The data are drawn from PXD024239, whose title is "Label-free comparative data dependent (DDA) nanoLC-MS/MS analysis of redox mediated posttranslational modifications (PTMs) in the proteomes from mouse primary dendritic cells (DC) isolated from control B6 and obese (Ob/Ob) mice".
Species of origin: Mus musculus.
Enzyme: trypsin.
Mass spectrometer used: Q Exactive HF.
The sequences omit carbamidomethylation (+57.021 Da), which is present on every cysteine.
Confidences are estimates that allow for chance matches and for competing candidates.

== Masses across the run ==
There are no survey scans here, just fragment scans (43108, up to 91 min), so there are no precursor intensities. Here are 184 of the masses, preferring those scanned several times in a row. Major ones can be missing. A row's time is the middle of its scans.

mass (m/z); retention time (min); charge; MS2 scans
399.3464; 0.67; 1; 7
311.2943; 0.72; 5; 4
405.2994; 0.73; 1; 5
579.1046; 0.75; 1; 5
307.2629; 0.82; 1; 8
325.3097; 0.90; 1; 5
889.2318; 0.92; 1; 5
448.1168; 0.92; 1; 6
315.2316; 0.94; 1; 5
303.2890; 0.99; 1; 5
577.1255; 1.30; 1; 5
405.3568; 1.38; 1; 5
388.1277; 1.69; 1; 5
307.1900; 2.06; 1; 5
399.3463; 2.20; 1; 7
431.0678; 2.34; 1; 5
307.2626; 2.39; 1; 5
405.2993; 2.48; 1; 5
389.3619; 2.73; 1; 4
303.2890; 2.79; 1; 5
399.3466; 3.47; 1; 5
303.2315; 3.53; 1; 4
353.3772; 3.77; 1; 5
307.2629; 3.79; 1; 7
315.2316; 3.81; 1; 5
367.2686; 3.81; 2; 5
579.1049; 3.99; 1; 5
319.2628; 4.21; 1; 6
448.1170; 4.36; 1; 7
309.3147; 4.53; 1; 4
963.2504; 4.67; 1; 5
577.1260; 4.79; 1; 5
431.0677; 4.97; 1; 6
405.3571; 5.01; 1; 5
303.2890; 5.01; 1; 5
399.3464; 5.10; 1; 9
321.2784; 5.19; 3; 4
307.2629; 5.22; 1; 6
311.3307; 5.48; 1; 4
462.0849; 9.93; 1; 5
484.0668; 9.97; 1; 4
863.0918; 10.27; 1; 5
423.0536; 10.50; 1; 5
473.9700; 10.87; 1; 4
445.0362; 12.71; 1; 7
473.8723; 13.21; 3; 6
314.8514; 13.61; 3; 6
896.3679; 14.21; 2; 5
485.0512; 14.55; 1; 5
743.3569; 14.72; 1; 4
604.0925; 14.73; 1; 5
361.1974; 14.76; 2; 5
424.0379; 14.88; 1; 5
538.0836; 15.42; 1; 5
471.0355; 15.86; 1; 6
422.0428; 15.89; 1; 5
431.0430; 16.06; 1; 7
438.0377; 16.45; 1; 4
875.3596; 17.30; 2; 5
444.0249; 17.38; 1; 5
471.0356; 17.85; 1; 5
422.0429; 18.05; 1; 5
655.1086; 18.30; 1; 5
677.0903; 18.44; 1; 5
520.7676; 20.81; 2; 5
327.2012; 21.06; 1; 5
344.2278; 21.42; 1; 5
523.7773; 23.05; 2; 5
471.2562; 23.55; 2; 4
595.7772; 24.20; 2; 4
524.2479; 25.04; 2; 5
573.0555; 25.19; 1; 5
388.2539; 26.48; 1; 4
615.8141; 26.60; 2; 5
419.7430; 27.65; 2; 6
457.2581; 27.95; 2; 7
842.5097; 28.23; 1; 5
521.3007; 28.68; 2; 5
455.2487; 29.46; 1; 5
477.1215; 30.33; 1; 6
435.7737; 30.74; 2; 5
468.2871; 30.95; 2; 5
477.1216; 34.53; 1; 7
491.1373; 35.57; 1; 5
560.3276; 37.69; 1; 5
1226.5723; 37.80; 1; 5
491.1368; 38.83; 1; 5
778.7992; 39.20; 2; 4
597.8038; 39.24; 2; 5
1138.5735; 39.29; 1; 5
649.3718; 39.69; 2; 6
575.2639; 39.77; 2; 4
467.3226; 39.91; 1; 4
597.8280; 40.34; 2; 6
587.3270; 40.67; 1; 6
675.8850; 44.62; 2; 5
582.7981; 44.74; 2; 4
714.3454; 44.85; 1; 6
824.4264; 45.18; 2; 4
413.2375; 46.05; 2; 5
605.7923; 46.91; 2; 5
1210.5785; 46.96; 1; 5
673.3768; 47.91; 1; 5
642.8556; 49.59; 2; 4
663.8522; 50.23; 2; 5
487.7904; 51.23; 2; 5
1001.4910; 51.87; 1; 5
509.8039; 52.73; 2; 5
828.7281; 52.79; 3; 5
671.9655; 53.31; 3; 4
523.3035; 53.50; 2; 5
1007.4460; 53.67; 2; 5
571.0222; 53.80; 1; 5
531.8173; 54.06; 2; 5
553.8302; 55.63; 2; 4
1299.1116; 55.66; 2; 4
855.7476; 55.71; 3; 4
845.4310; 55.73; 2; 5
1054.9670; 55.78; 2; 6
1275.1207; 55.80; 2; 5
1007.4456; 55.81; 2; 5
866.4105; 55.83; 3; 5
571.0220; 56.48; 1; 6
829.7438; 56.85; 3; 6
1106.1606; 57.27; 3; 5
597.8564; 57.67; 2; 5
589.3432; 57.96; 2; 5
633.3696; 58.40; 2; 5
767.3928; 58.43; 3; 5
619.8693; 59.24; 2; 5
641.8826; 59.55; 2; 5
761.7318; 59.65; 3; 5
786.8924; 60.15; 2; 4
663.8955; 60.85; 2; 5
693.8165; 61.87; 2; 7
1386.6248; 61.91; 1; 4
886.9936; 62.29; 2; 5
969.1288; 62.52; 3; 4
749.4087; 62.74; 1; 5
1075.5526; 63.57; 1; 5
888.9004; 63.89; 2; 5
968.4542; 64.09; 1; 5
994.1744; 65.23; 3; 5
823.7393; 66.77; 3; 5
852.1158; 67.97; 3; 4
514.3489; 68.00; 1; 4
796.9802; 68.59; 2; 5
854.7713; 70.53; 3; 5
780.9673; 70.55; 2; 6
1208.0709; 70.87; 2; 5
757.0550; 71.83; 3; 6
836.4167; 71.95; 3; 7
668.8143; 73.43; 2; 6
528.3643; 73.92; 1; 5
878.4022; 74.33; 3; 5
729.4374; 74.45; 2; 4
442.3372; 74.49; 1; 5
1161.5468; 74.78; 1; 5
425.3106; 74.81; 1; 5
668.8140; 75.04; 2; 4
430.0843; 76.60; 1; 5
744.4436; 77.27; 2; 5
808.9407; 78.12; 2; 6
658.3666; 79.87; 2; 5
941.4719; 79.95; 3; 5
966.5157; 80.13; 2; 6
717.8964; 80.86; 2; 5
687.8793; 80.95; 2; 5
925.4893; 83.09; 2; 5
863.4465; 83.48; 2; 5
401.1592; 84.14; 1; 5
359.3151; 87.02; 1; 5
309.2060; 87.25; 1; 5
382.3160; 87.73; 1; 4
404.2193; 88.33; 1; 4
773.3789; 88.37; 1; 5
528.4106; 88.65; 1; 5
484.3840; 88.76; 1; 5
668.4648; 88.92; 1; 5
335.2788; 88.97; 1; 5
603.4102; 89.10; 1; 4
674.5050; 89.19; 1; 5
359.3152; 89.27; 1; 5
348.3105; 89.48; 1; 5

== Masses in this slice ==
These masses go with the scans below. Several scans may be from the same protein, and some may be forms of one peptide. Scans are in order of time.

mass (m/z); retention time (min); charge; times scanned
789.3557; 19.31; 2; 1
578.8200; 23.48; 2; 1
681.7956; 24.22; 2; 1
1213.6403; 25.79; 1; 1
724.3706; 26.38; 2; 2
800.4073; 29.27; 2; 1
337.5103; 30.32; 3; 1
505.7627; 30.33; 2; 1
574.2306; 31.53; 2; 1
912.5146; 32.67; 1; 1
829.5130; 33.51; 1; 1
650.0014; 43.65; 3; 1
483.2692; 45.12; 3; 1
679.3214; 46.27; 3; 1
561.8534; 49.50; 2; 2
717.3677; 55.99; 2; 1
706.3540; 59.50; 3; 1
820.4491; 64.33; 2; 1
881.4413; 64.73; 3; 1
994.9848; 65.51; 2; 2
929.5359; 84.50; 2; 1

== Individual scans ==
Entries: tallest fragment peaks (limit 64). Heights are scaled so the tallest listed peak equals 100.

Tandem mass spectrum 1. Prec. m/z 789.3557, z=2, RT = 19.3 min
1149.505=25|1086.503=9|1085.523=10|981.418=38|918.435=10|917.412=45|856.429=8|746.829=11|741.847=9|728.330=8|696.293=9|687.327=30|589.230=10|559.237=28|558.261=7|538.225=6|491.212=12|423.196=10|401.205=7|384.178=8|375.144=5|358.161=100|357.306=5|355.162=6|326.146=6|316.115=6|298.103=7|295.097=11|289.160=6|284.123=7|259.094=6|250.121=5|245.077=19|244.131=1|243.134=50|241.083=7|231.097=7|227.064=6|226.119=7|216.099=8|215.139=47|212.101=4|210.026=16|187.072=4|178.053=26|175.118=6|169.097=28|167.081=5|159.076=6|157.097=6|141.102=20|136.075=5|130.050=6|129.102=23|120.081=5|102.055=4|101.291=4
Peptide: IEDAPAPSTSADKM(+15.99)E
Confidence in the match: secure
Source protein: Nuclear autoantigenic sperm protein (Nasp, Q99MD9)
Annotated peaks: 102.055 is E immonium, 130.050 is y_1-H2O, 215.139 is a_2, 231.097 is y_2-CH4SO, 243.134 is b_2, 284.123 is int(DAP), 295.097 is y_2, 298.103 is int(EDA-H2O), 316.115 is int(EDA), 355.162 is int(DAPA), 358.161 is b_3, 423.196 is y_3, 491.212 is y_9++, 538.225 is y_4, 559.237 is int(PSTSAD), 696.293 is y_6, 981.418 is y_9, 1149.505 is y_11

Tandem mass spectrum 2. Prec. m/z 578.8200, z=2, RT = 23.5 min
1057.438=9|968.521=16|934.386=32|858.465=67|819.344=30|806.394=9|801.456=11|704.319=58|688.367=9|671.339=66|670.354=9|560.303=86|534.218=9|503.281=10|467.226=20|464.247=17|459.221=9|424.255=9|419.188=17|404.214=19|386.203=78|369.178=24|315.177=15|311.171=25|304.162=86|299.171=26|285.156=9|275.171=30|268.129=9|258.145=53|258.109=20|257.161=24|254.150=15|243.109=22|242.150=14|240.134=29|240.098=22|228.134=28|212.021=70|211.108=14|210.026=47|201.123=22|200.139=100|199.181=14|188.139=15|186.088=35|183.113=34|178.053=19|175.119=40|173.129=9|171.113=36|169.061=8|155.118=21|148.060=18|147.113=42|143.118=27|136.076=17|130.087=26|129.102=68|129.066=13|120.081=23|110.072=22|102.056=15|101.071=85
Peptide: LGQGLQGVEQK
Confidence in the match: secure
Source protein: Cytoskeleton-associated protein 4 (Ckap4, Q8BMK4)
Annotated peaks: 101.071 is Q immonium, 102.056 is E immonium, 129.102 is y_1-H2O, 130.087 is y_1-NH3, 143.118 is a_2, 147.113 is y_1, 171.113 is b_2, 243.109 is int(GQG), 257.161 is y_2-H2O, 258.145 is y_2-NH3, 275.171 is y_2, 285.156 is int(QGV), 299.171 is b_3, 386.203 is y_3-H2O, 404.214 is y_3, 503.281 is y_4, 560.303 is y_5, 670.354 is y_6-H2O, 671.339 is y_6-NH3, 688.367 is y_6, 858.465 is y_8, 968.521 is y_9-H2O

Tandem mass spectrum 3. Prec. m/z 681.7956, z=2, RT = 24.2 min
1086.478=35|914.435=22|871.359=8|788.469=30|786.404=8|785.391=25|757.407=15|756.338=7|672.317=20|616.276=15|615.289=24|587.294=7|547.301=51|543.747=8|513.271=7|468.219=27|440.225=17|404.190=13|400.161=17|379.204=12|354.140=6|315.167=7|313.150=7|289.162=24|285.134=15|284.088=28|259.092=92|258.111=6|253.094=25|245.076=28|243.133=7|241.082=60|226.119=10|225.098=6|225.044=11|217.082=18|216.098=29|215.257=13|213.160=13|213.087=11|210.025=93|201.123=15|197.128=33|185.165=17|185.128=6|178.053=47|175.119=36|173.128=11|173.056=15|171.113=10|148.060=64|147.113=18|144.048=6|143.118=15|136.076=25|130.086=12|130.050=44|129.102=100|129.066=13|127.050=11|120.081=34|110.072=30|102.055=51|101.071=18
Peptide: SKDHFGLEGDEE
Confidence in the match: secure
Source protein: Talin-1 (Tln1, P26039)
Annotated peaks: 102.055 is E immonium, 110.072 is H immonium, 120.081 is F immonium, 130.050 is y_1-H2O, 148.060 is y_1, 259.092 is y_2-H2O, 313.150 is b_3-H2O, 400.161 is int(DHF), 440.225 is a_4, 468.219 is b_4, 543.747 is b_10++, 587.294 is a_5, 615.289 is b_5, 672.317 is b_6, 785.391 is b_7, 914.435 is b_8, 1086.478 is b_10

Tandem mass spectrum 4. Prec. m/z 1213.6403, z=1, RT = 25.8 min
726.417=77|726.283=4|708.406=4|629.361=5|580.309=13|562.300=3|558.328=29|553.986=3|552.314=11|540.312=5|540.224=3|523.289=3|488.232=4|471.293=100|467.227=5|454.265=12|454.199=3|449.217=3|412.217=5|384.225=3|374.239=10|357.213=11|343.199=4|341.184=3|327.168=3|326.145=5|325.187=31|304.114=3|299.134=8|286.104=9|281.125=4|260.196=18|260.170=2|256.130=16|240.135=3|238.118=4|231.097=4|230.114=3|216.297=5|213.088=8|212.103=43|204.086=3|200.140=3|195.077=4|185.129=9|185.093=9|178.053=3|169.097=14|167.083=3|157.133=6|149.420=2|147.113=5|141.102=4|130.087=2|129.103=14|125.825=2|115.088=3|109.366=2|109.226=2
Peptide: ALSTDPASPNLK
Confidence in the match: secure
Source protein: Talin-1 (Tln1, P26039)
Annotated peaks: 129.103 is y_1-H2O, 141.102 is int(PA-CO), 147.113 is y_1, 157.133 is a_2, 167.083 is int(SP-H2O), 169.097 is int(PA), 185.093 is int(SP), 185.129 is b_2, 212.103 is int(PN), 213.088 is int(DP), 238.118 is int(PAS-H2O), 256.130 is int(PAS), 260.196 is y_2, 281.125 is int(SPN-H2O), 286.104 is int(STD-H2O), 299.134 is int(SPN), 304.114 is int(STD), 325.187 is int(PNL), 374.239 is y_3, 412.217 is int(SPNL), 467.227 is int(PASPN), 471.293 is y_4, 488.232 is b_5, 558.328 is y_5, 580.309 is int(PASPNL), 629.361 is y_6, 708.406 is y_7-H2O, 726.417 is y_7

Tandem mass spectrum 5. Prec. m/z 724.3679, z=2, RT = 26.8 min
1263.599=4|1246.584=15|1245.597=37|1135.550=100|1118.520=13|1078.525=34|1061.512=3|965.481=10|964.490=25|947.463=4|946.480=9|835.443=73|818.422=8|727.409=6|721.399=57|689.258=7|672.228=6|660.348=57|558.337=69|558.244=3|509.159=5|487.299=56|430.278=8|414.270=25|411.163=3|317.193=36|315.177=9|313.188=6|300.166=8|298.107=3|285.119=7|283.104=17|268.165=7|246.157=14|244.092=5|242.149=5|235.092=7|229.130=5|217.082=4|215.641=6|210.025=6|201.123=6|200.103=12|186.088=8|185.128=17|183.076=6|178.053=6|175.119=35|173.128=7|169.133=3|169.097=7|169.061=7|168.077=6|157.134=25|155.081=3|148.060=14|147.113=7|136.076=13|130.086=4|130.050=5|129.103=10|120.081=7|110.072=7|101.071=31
Peptide: IAQGNENYAGIAAR
Confidence in the match: secure
Source protein: Talin-1 (Tln1, P26039)
Annotated peaks: 101.071 is Q immonium, 136.076 is Y immonium, 157.134 is a_2, 175.119 is y_1, 185.128 is b_2, 186.088 is int(QG), 200.103 is int(AQ), 229.130 is y_2-NH3, 242.149 is int(AGI), 244.092 is int(NE), 246.157 is y_2, 300.166 is y_3-NH3, 313.188 is b_3, 317.193 is y_3, 430.278 is y_4, 487.299 is y_5, 558.337 is y_6, 721.399 is y_7, 818.422 is y_8-NH3, 835.443 is y_8, 946.480 is y_9-H2O, 947.463 is y_9-NH3, 964.490 is y_9, 1061.512 is y_10-NH3, 1078.525 is y_10, 1118.520 is y_11-NH3, 1135.550 is y_11, 1245.597 is y_12-H2O, 1246.584 is y_12-NH3, 1263.599 is y_12

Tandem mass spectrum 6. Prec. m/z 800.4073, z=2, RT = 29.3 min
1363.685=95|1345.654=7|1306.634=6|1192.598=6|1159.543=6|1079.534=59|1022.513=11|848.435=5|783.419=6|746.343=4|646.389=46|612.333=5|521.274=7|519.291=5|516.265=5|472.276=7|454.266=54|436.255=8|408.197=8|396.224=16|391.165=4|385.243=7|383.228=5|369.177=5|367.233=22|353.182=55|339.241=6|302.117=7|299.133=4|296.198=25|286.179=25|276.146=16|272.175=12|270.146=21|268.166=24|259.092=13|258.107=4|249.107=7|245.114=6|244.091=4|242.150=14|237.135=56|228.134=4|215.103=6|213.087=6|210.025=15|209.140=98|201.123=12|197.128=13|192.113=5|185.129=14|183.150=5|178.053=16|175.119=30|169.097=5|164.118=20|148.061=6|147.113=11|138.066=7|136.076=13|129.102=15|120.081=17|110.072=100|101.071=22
Peptide: HVGNLGSSSDLASTVR
Confidence in the match: secure
Source protein: Cytoskeleton-associated protein 4 (Ckap4, Q8BMK4)
Annotated peaks: 110.072 is H immonium, 175.119 is y_1, 185.129 is int(LA), 201.123 is int(TV), 209.140 is a_2, 228.134 is int(NL), 237.135 is b_2, 276.146 is b_3-H2O, 408.197 is b_4, 646.389 is y_6, 848.435 is y_8, 1022.513 is y_10, 1079.534 is y_11, 1345.654 is y_14-H2O, 1363.685 is y_14

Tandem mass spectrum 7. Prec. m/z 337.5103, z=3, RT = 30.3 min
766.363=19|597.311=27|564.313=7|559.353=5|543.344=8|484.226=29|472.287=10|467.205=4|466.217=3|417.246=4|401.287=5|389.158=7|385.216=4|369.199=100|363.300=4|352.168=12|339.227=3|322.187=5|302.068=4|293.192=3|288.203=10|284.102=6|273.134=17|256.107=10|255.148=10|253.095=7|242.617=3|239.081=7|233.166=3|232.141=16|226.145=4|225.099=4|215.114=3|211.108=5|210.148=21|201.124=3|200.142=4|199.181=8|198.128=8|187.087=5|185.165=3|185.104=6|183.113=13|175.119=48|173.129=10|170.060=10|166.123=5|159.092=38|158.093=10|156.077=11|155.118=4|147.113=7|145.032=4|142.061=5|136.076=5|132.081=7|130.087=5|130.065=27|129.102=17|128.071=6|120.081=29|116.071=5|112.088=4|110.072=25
Peptide: LNWLDHGR
Confidence in the match: secure
Source protein: Talin-1 (Tln1, P26039)
Annotated peaks: 110.072 is H immonium, 112.088 is R-NH3 immonium, 158.093 is y_1-NH3, 159.092 is W immonium, 175.119 is y_1, 185.104 is y_3++, 200.142 is a_2, 211.108 is b_2-NH3, 215.114 is y_2-NH3, 225.099 is int(DH-CO), 232.141 is y_2, 242.617 is y_4++, 253.095 is int(DH), 369.199 is y_3, 466.217 is y_4-H2O, 467.205 is y_4-NH3, 484.226 is y_4, 597.311 is y_5, 766.363 is y_6-NH3

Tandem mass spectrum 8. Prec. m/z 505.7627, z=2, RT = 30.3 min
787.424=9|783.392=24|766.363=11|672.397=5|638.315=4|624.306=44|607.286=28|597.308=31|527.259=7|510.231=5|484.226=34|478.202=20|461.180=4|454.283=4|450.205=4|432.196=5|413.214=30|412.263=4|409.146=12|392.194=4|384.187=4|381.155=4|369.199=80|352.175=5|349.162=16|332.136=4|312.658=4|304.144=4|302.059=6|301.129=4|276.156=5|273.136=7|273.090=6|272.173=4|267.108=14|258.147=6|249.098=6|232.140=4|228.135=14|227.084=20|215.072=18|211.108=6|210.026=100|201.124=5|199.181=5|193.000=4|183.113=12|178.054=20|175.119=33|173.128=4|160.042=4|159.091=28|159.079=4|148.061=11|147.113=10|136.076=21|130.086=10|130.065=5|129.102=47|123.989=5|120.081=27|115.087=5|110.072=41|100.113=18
Same neutral mass as scan 7, at another charge and at about the same time. Shared peaks include scan 7's y_1, y_2, y_3, y_4 and y_5.
Peptide: LNWLDHGR
Confidence in the match: secure
Source protein: Talin-1 (Tln1, P26039)
Annotated peaks: 110.072 is H immonium, 159.091 is W immonium, 175.119 is y_1, 211.108 is b_2-NH3, 228.135 is b_2, 232.140 is y_2, 352.175 is y_3-NH3, 369.199 is y_3, 392.194 is y_6++, 484.226 is y_4, 597.308 is y_5, 624.306 is b_5-H2O, 766.363 is y_6-NH3, 783.392 is y_6

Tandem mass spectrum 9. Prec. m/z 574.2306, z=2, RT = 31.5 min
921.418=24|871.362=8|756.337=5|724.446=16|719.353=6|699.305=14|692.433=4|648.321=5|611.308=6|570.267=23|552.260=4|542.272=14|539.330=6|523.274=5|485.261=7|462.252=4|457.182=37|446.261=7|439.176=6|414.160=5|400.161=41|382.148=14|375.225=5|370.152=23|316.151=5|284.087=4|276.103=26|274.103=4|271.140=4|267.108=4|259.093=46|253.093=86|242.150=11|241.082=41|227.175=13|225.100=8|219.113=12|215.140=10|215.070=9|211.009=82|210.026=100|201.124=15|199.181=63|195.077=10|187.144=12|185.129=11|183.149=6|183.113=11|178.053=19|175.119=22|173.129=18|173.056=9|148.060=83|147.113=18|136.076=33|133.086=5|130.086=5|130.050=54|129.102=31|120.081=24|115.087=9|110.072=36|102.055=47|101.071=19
Compared with scan 3, the neutral mass is about 215.13 Da lighter. Recurring here: scan 3's y_1. Moved by the same mass: that scan's b_4 to 253.093 (b_2 here), b_5 to 400.161 (b_3 here), b_6 to 457.182 (b_4 here), b_7 to 570.267 (b_5 here), b_8 to 699.305 (b_6 here).
Peptide: DHFGLEGDEE
Confidence in the match: secure
Source protein: Talin-1 (Tln1, P26039)
Annotated peaks: 102.055 is E immonium, 110.072 is H immonium, 120.081 is F immonium, 130.050 is y_1-H2O, 148.060 is y_1, 225.100 is a_2, 253.093 is b_2, 259.093 is y_2-H2O, 382.148 is b_3-H2O, 400.161 is b_3, 439.176 is b_4-H2O, 457.182 is b_4, 542.272 is a_5, 552.260 is b_5-H2O, 570.267 is b_5, 699.305 is b_6, 756.337 is b_7, 871.362 is b_8

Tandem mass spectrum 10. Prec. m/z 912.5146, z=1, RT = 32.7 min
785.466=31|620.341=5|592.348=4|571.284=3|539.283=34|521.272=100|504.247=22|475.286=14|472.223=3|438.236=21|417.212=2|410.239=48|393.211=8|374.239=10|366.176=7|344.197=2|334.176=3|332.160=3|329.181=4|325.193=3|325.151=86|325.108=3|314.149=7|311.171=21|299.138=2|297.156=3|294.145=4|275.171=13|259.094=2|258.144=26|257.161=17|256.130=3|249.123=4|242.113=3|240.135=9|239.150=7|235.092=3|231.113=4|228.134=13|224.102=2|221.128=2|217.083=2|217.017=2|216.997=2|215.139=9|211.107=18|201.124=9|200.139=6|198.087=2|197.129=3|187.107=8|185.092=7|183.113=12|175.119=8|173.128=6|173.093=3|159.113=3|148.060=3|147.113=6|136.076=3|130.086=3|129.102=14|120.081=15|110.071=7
Peptide: (-17.03)-QVNITVQK
Confidence in the match: secure
Source protein: Very-long-chain (3R)-3-hydroxyacyl-CoA dehydratase 3 (Hacd3, Q8K2C9)
Annotated peaks: 129.102 is y_1-H2O, 147.113 is y_1, 173.128 is int(TV-CO), 183.113 is a_2, 197.129 is int(IT-H2O), 200.139 is int(NI-CO), 201.124 is int(TV), 211.107 is b_2, 215.139 is int(IT), 228.134 is int(NI), 257.161 is y_2-H2O, 275.171 is y_2, 297.156 is a_3, 311.171 is int(NIT-H2O), 325.151 is b_3, 329.181 is int(NIT), 374.239 is y_3, 410.239 is a_4, 438.236 is b_4, 475.286 is y_4, 521.272 is b_5-H2O, 539.283 is b_5, 620.341 is b_6-H2O

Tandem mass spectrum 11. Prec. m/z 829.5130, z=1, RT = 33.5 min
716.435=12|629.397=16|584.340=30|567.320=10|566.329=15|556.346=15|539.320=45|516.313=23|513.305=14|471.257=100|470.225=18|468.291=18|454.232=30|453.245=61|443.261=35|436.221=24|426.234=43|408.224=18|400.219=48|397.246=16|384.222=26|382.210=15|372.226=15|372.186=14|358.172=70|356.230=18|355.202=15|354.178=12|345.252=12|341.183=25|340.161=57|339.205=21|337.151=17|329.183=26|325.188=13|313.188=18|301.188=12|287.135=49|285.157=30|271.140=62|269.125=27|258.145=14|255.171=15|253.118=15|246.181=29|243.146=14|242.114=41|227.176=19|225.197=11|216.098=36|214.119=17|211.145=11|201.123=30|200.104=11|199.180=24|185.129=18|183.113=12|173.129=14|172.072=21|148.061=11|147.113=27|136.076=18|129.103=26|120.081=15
Peptide: ISIGNVVK
Confidence in the match: probable
Alternative assignments: LAAGSAIVK, outside chance
The fragments do not clearly separate these candidates.
Source protein: Talin-1 (Tln1, P26039)
Annotated peaks (best match): 129.103 is y_1-H2O, 147.113 is y_1, 173.129 is a_2, 201.123 is b_2, 246.181 is y_2, 345.252 is y_3, 516.313 is y_5, 556.346 is a_6, 566.329 is b_6-H2O, 567.320 is b_6-NH3, 584.340 is b_6, 629.397 is y_6, 716.435 is y_7

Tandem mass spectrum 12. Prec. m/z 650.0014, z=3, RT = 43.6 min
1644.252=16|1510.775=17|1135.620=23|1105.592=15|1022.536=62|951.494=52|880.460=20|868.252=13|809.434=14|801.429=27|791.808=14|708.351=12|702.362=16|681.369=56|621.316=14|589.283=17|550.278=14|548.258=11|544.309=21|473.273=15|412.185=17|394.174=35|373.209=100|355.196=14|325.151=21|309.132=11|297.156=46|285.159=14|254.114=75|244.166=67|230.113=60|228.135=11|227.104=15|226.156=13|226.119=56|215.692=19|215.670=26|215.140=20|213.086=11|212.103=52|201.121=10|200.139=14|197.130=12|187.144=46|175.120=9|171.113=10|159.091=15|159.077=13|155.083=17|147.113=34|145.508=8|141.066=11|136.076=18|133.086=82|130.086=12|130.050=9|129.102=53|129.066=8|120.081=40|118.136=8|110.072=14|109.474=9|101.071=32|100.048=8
Peptide: (-17.03)-QAAASATQTIAAAQHAASAPK
Confidence in the match: secure
Source protein: Talin-1 (Tln1, P26039)
Annotated peaks: 101.071 is Q immonium, 110.072 is H immonium, 129.102 is y_1-H2O, 130.086 is y_1-NH3, 147.113 is y_1, 155.083 is a_2, 212.103 is int(AAS-H2O), 226.119 is a_3, 226.156 is y_2-H2O, 228.135 is y_5-H2O++, 230.113 is int(AAS), 244.166 is y_2, 254.114 is b_3, 297.156 is a_4, 325.151 is b_4, 394.174 is b_5-H2O, 412.185 is b_5, 473.273 is y_5, 544.309 is y_6, 681.369 is y_7, 809.434 is y_8, 880.460 is y_9, 951.494 is y_10, 1022.536 is y_11, 1135.620 is y_12

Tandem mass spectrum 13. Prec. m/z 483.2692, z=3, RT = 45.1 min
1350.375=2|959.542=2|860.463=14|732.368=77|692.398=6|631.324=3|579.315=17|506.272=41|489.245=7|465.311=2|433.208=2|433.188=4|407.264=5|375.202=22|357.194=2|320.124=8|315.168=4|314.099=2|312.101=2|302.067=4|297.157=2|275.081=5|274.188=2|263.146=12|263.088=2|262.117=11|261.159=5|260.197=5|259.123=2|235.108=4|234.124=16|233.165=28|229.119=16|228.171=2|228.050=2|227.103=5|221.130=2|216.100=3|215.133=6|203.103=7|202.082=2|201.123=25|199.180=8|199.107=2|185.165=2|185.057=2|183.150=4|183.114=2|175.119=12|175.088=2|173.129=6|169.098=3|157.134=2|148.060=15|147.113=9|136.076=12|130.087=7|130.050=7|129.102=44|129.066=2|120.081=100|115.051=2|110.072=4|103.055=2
Peptide: FLDLVKPEPAYR
Confidence in the match: secure
Source protein: Very-long-chain (3R)-3-hydroxyacyl-CoA dehydratase 3 (Hacd3, Q8K2C9)
Annotated peaks: 120.081 is F immonium, 136.076 is Y immonium, 169.098 is int(PA), 175.119 is y_1, 199.107 is int(PE-CO), 201.123 is int(LD-CO), 227.103 is int(PE), 228.171 is int(VK), 229.119 is int(LD), 233.165 is a_2, 235.108 is int(AY), 261.159 is b_2, 489.245 is y_4-NH3, 506.272 is y_4, 732.368 is y_6, 860.463 is y_7

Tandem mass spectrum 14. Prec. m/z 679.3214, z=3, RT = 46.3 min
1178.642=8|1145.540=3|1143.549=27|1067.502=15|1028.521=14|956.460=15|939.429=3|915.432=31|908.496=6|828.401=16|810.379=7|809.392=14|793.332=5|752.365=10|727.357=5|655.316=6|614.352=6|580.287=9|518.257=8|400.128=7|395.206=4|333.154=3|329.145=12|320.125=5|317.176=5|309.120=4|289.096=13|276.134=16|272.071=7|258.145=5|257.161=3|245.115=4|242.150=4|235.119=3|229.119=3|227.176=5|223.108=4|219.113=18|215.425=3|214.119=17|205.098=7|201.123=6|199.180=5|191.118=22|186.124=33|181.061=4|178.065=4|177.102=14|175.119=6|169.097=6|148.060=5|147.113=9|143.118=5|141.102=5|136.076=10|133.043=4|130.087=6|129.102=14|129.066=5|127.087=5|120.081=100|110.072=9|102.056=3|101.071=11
Peptide: FAGFQCQIQFGPHNEQK
Confidence in the match: secure
Source protein: Talin-1 (Tln1, P26039)
Annotated peaks: 101.071 is Q immonium, 102.056 is E immonium, 110.072 is H immonium, 120.081 is F immonium, 129.102 is y_1-H2O, 130.087 is y_1-NH3, 133.043 is C(cam) immonium, 147.113 is y_1, 191.118 is a_2, 219.113 is b_2, 257.161 is y_2-H2O, 258.145 is y_2-NH3, 276.134 is b_3, 333.154 is int(GFQ), 518.257 is y_4, 655.316 is y_5, 752.365 is y_6, 809.392 is y_7, 939.429 is y_8-NH3, 956.460 is y_8

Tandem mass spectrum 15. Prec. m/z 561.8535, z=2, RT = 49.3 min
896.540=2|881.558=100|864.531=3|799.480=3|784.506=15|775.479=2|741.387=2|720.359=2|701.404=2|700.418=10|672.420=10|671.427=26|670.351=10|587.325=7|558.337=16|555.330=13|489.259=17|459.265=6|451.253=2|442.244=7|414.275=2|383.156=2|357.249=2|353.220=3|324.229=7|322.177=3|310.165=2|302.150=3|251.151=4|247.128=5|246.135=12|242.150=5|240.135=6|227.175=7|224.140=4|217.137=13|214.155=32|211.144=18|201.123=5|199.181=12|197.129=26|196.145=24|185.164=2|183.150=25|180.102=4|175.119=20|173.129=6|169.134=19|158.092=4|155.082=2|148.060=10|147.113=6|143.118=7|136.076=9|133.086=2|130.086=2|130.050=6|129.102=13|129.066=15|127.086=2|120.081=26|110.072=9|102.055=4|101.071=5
Peptide: QIPLLVQGVR
Confidence in the match: secure
Source protein: Talin-1 (Tln1, P26039)
Annotated peaks: 101.071 is a_1, 158.092 is y_1-NH3, 175.119 is y_1, 214.155 is a_2, 224.140 is b_2-H2O, 242.150 is b_2, 322.177 is b_3-NH3, 324.229 is int(IPL), 442.244 is y_4-NH3, 459.265 is y_4, 558.337 is y_5, 671.427 is y_6, 775.479 is b_7-NH3, 784.506 is y_7, 864.531 is y_8-NH3, 881.558 is y_8

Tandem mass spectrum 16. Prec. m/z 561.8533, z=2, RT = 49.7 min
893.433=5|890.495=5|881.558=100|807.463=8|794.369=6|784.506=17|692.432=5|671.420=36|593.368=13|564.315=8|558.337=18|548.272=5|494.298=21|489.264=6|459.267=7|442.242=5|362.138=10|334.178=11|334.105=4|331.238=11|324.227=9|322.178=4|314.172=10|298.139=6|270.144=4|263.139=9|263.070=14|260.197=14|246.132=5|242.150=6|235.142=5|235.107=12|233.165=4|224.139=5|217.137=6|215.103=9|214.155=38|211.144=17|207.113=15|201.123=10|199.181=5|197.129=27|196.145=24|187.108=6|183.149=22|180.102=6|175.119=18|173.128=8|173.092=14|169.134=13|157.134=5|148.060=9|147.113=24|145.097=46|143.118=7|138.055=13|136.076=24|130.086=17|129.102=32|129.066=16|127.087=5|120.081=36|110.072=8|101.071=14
The same precursor as scan 15 and at about the same time. Recurring here: that scan's b_2, y_1, y_4, y_5, y_6, y_7 and y_8.
Peptide: QIPLLVQGVR
Confidence in the match: secure
Source protein: Talin-1 (Tln1, P26039)
Annotated peaks: 101.071 is a_1, 175.119 is y_1, 214.155 is a_2, 224.139 is b_2-H2O, 242.150 is b_2, 322.178 is b_3-NH3, 324.227 is int(IPL), 442.242 is y_4-NH3, 459.267 is y_4, 558.337 is y_5, 671.420 is y_6, 784.506 is y_7, 881.558 is y_8

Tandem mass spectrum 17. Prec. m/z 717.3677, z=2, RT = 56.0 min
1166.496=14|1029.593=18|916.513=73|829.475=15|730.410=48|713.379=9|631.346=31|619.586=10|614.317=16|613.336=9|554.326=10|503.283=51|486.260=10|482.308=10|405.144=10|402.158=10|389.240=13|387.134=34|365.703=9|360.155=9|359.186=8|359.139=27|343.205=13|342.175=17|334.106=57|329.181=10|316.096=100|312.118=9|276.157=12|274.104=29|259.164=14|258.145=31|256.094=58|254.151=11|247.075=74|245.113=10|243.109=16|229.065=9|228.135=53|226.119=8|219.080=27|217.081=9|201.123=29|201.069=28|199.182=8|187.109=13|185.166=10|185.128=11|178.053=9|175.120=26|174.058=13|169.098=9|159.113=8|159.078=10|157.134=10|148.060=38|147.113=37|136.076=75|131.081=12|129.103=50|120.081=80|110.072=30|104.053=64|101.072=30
Peptide: MDSALSVVQNLEK
Confidence in the match: secure
Source protein: Talin-1 (Tln1, P26039)
Annotated peaks: 101.072 is Q immonium, 104.053 is M immonium, 129.103 is y_1-H2O, 131.081 is int(SA-CO), 147.113 is y_1, 157.134 is int(AL-CO), 159.078 is int(SA), 159.113 is int(SV-CO), 169.098 is int(SV-H2O), 185.128 is int(AL), 187.109 is int(SV), 201.123 is int(LS), 219.080 is a_2, 228.135 is int(VQ), 229.065 is b_2-H2O, 243.109 is int(QN), 247.075 is b_2, 256.094 is int(DSA-H2O), 258.145 is y_2-H2O, 274.104 is int(DSA), 276.157 is y_2, 316.096 is b_3-H2O, 334.106 is b_3, 342.175 is int(VQN), 387.134 is b_4-H2O, 389.240 is y_3, 405.144 is b_4, 486.260 is y_4-NH3, 503.283 is y_4, 613.336 is y_5-H2O, 614.317 is y_5-NH3, 631.346 is y_5, 713.379 is y_6-NH3, 730.410 is y_6, 829.475 is y_7, 916.513 is y_8, 1029.593 is y_9

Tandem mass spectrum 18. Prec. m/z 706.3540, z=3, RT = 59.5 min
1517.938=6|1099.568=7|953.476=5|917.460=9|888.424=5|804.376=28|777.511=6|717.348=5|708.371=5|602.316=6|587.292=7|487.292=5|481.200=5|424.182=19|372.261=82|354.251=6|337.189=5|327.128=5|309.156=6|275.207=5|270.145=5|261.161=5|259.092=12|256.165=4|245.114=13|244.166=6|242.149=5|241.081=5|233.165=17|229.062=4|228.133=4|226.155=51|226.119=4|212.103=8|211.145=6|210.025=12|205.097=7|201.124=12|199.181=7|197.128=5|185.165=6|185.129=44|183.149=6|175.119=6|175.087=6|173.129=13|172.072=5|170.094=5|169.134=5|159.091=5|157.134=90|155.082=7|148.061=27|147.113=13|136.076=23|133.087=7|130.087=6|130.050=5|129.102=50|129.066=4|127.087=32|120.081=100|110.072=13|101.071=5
Peptide: ALAGPPNDFGLFLSDDDPKK
Confidence in the match: secure
Source protein: Talin-1 (Tln1, P26039)
Annotated peaks: 101.071 is int(AG-CO), 120.081 is F immonium, 127.087 is int(GP-CO), 129.066 is int(AG), 129.102 is y_1-H2O, 130.087 is y_1-NH3, 147.113 is y_1, 155.082 is int(GP), 157.134 is a_2, 173.129 is int(LS-CO), 185.129 is b_2, 201.124 is int(LS), 205.097 is int(FG), 212.103 is int(PN), 226.119 is int(AGP), 226.155 is int(PK), 233.165 is int(LF-CO), 242.149 is int(LAG), 256.165 is b_3, 261.161 is int(LF), 275.207 is y_2, 309.156 is int(PPN), 327.128 is int(PND), 354.251 is y_3-H2O, 372.261 is y_3, 424.182 is int(PPND), 487.292 is y_4, 602.316 is y_5, 717.348 is y_6, 804.376 is y_7, 917.460 is y_8

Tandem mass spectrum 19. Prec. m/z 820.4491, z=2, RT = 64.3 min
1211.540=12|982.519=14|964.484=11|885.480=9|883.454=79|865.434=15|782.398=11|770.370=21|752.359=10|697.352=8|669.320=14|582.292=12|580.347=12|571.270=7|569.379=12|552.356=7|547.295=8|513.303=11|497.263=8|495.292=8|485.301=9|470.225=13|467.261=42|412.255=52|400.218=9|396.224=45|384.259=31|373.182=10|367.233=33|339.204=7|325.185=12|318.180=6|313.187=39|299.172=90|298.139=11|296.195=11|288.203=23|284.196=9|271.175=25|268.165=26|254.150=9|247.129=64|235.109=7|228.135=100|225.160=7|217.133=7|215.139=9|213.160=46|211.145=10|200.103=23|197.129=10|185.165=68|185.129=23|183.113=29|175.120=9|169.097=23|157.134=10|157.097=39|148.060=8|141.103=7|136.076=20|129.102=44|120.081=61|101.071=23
Peptide: GVAALTSDPAVQAIVLD
Confidence in the match: secure
Source protein: Talin-1 (Tln1, P26039)
Annotated peaks: 101.071 is Q immonium, 129.102 is a_2, 157.097 is b_2, 228.135 is b_3, 247.129 is y_2, 268.165 is int(PAV), 271.175 is a_4, 284.196 is int(AIV), 299.172 is b_4, 313.187 is int(QAI), 384.259 is a_5, 396.224 is int(PAVQ), 412.255 is b_5, 467.261 is int(PAVQA), 495.292 is b_6-H2O, 513.303 is b_6, 580.347 is int(PAVQAI), 697.352 is b_8-H2O, 883.454 is b_10, 982.519 is b_11

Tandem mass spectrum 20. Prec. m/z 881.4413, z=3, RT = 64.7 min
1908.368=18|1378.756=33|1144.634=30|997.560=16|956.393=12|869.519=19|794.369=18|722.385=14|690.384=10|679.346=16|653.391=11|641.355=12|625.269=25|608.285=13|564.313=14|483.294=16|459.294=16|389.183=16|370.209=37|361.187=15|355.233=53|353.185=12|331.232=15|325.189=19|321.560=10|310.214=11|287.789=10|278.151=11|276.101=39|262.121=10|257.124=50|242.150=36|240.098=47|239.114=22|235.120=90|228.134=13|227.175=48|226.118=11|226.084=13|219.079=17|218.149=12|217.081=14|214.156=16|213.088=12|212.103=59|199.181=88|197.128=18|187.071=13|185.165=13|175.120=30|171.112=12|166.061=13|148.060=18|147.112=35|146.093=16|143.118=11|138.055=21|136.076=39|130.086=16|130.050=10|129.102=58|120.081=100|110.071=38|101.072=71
Peptide: LLQQIGESDTDPHFQDVLM(+15.99)QLAK
Confidence in the match: probable
Source protein: Talin-1 (Tln1, P26039)
Annotated peaks: 101.072 is Q immonium, 110.071 is H immonium, 120.081 is F immonium, 129.102 is y_1-H2O, 130.086 is y_1-NH3, 147.112 is y_1, 199.181 is a_2, 218.149 is y_2, 227.175 is b_2, 331.232 is y_3, 355.233 is b_3, 370.209 is int(LQQ), 389.183 is int(LM(+15.99)Q), 459.294 is y_4, 483.294 is b_4, 625.269 is int(PHFQD), 653.391 is b_6, 997.560 is y_9-CH4SO, 1144.634 is y_10-CH4SO

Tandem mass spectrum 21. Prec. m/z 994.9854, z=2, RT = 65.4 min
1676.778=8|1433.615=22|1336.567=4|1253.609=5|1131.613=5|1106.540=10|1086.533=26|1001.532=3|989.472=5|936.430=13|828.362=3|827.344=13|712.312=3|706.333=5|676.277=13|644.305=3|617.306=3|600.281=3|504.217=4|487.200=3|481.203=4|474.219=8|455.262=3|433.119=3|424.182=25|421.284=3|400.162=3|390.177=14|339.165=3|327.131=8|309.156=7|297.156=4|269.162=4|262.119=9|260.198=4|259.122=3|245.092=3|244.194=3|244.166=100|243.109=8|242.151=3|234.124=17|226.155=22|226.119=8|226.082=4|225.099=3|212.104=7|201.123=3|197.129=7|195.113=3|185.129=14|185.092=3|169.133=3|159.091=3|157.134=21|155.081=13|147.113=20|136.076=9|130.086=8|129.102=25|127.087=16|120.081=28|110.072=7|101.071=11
Against scan 18, this peptide measures about 128.08 Da lighter. The peaks in common include scan 18's b_2 and y_1. Shifted by that mass: scan 18's y_7 to 676.277 (y_6 here).
Peptide: ALAGPPNDFGLFLSDDDPK
Confidence in the match: secure
Source protein: Talin-1 (Tln1, P26039)
Annotated peaks: 120.081 is F immonium, 129.102 is y_1-H2O, 130.086 is y_1-NH3, 147.113 is y_1, 157.134 is a_2, 185.129 is b_2, 226.119 is int(AGP), 226.155 is y_2-H2O, 242.151 is int(LAG), 244.166 is y_2, 309.156 is int(PPN), 327.131 is int(PND), 424.182 is int(PPND), 433.119 is int(SDDD), 474.219 is y_4, 644.305 is int(PNDFGL), 676.277 is y_6, 936.430 is y_8, 1106.540 is y_10, 1253.609 is y_11, 1676.778 is y_15

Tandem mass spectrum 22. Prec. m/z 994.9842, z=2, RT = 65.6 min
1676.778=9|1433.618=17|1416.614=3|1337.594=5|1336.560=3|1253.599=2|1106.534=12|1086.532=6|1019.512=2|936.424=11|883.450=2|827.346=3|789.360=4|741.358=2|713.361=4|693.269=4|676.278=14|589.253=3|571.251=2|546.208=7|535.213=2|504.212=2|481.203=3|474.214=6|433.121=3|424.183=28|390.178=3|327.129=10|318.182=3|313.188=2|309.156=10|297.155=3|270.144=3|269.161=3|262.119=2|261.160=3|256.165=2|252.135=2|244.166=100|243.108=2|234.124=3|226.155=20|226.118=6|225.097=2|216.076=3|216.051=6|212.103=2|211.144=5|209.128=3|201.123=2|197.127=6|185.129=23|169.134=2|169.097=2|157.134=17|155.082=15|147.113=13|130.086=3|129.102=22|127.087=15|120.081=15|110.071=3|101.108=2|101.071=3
The same precursor as scan 21 and at about the same time. The peaks in common include scan 21's y_1, y_2, y_4, y_6, y_8, y_10, y_11 and y_15.
Peptide: ALAGPPNDFGLFLSDDDPK
Confidence in the match: secure
Source protein: Talin-1 (Tln1, P26039)
Annotated peaks: 101.108 is K immonium, 120.081 is F immonium, 127.087 is int(GP-CO), 129.102 is y_1-H2O, 130.086 is y_1-NH3, 147.113 is y_1, 155.082 is int(GP), 157.134 is a_2, 185.129 is b_2, 201.123 is int(LS), 212.103 is int(PN), 226.118 is int(AGP), 226.155 is y_2-H2O, 244.166 is y_2, 252.135 is int(GPP), 256.165 is b_3, 261.160 is int(LF), 309.156 is int(PPN), 313.188 is b_4, 318.182 is int(FGL), 327.129 is int(PND), 424.183 is int(PPND), 433.121 is int(SDDD), 474.214 is y_4, 571.251 is int(PPNDF), 589.253 is y_5, 676.278 is y_6, 789.360 is y_7, 936.424 is y_8, 1106.534 is y_10, 1253.599 is y_11, 1676.778 is y_15

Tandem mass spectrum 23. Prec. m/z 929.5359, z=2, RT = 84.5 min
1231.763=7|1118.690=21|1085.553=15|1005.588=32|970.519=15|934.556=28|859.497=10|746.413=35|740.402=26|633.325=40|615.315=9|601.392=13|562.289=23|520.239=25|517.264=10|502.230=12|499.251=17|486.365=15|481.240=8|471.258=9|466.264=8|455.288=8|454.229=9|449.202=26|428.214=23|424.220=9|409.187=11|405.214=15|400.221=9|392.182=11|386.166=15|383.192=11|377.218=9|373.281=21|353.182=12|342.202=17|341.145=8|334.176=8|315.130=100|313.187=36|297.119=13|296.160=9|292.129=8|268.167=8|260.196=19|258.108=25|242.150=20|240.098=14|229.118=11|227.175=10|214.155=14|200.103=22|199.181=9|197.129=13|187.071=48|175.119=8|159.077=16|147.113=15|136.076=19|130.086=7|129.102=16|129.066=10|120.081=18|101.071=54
Peptide: GEQIAQLIAGYIDIILK
Confidence in the match: secure
Source protein: Talin-1 (Tln1, P26039)
Annotated peaks: 101.071 is Q immonium, 129.102 is y_1-H2O, 130.086 is y_1-NH3, 136.076 is Y immonium, 147.113 is y_1, 159.077 is a_2, 187.071 is b_2, 242.150 is int(IAG), 260.196 is y_2, 292.129 is int(AGY), 297.119 is b_3-H2O, 313.187 is int(QIA), 315.130 is b_3, 334.176 is int(GYI), 342.202 is int(IDI), 373.281 is y_3, 392.182 is int(YID), 400.221 is a_4, 405.214 is int(IAGY), 428.214 is b_4, 449.202 is int(GYID), 455.288 is int(IDII), 471.258 is a_5, 481.240 is b_5-H2O, 486.365 is y_4, 499.251 is b_5, 601.392 is y_5, 934.556 is y_8, 1118.690 is y_10, 1231.763 is y_11

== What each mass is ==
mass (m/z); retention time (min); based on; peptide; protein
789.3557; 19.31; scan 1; IEDAPAPSTSADKM(+15.99)E; Nasp
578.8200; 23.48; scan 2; LGQGLQGVEQK; Ckap4
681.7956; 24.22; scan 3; SKDHFGLEGDEE; Tln1
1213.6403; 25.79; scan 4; ALSTDPASPNLK; Tln1
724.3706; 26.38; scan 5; IAQGNENYAGIAAR; Tln1
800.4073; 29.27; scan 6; HVGNLGSSSDLASTVR; Ckap4
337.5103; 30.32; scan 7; LNWLDHGR; Tln1
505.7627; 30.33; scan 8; LNWLDHGR; Tln1
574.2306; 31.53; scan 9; DHFGLEGDEE; Tln1
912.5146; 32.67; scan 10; (-17.03)-QVNITVQK; Hacd3
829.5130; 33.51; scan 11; ISIGNVVK; Tln1
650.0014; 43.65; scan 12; (-17.03)-QAAASATQTIAAAQHAASAPK; Tln1
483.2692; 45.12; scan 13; FLDLVKPEPAYR; Hacd3
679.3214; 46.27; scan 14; FAGFQCQIQFGPHNEQK; Tln1
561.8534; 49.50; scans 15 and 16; QIPLLVQGVR; Tln1
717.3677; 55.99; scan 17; MDSALSVVQNLEK; Tln1
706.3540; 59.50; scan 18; ALAGPPNDFGLFLSDDDPKK; Tln1
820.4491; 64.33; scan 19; GVAALTSDPAVQAIVLD; Tln1
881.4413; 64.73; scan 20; LLQQIGESDTDPHFQDVLM(+15.99)QLAK; Tln1
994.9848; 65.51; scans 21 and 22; ALAGPPNDFGLFLSDDDPK; Tln1
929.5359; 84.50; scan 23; GEQIAQLIAGYIDIILK; Tln1

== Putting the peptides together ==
- Scans 2 and 6: 2 peptides of Cytoskeleton-associated protein 4 (Ckap4, Q8BMK4). These scans cover residues 130-140 and 434-449 of its 575 residues.
- Scans 3, 4, 5, 7, 8, 9, 11, 12, 14, 15, 16, 17, 18, 19, 20, 21, 22 and 23: 15 peptides of Talin-1 (Tln1, P26039). These scans cover residues 8-15, 39-58, 171-178, 238-254, 385-401, 405-416, 651-673, 923-943, 962-971, 1050-1062, 1109-1122, 1137-1153 and 1321-1332 of its 2541 residues.
- Scans 10 and 13: 2 peptides of Very-long-chain (3R)-3-hydroxyacyl-CoA dehydratase 3 (Hacd3, Q8K2C9). These scans cover residues 61-72 and 77-84 of its 362 residues.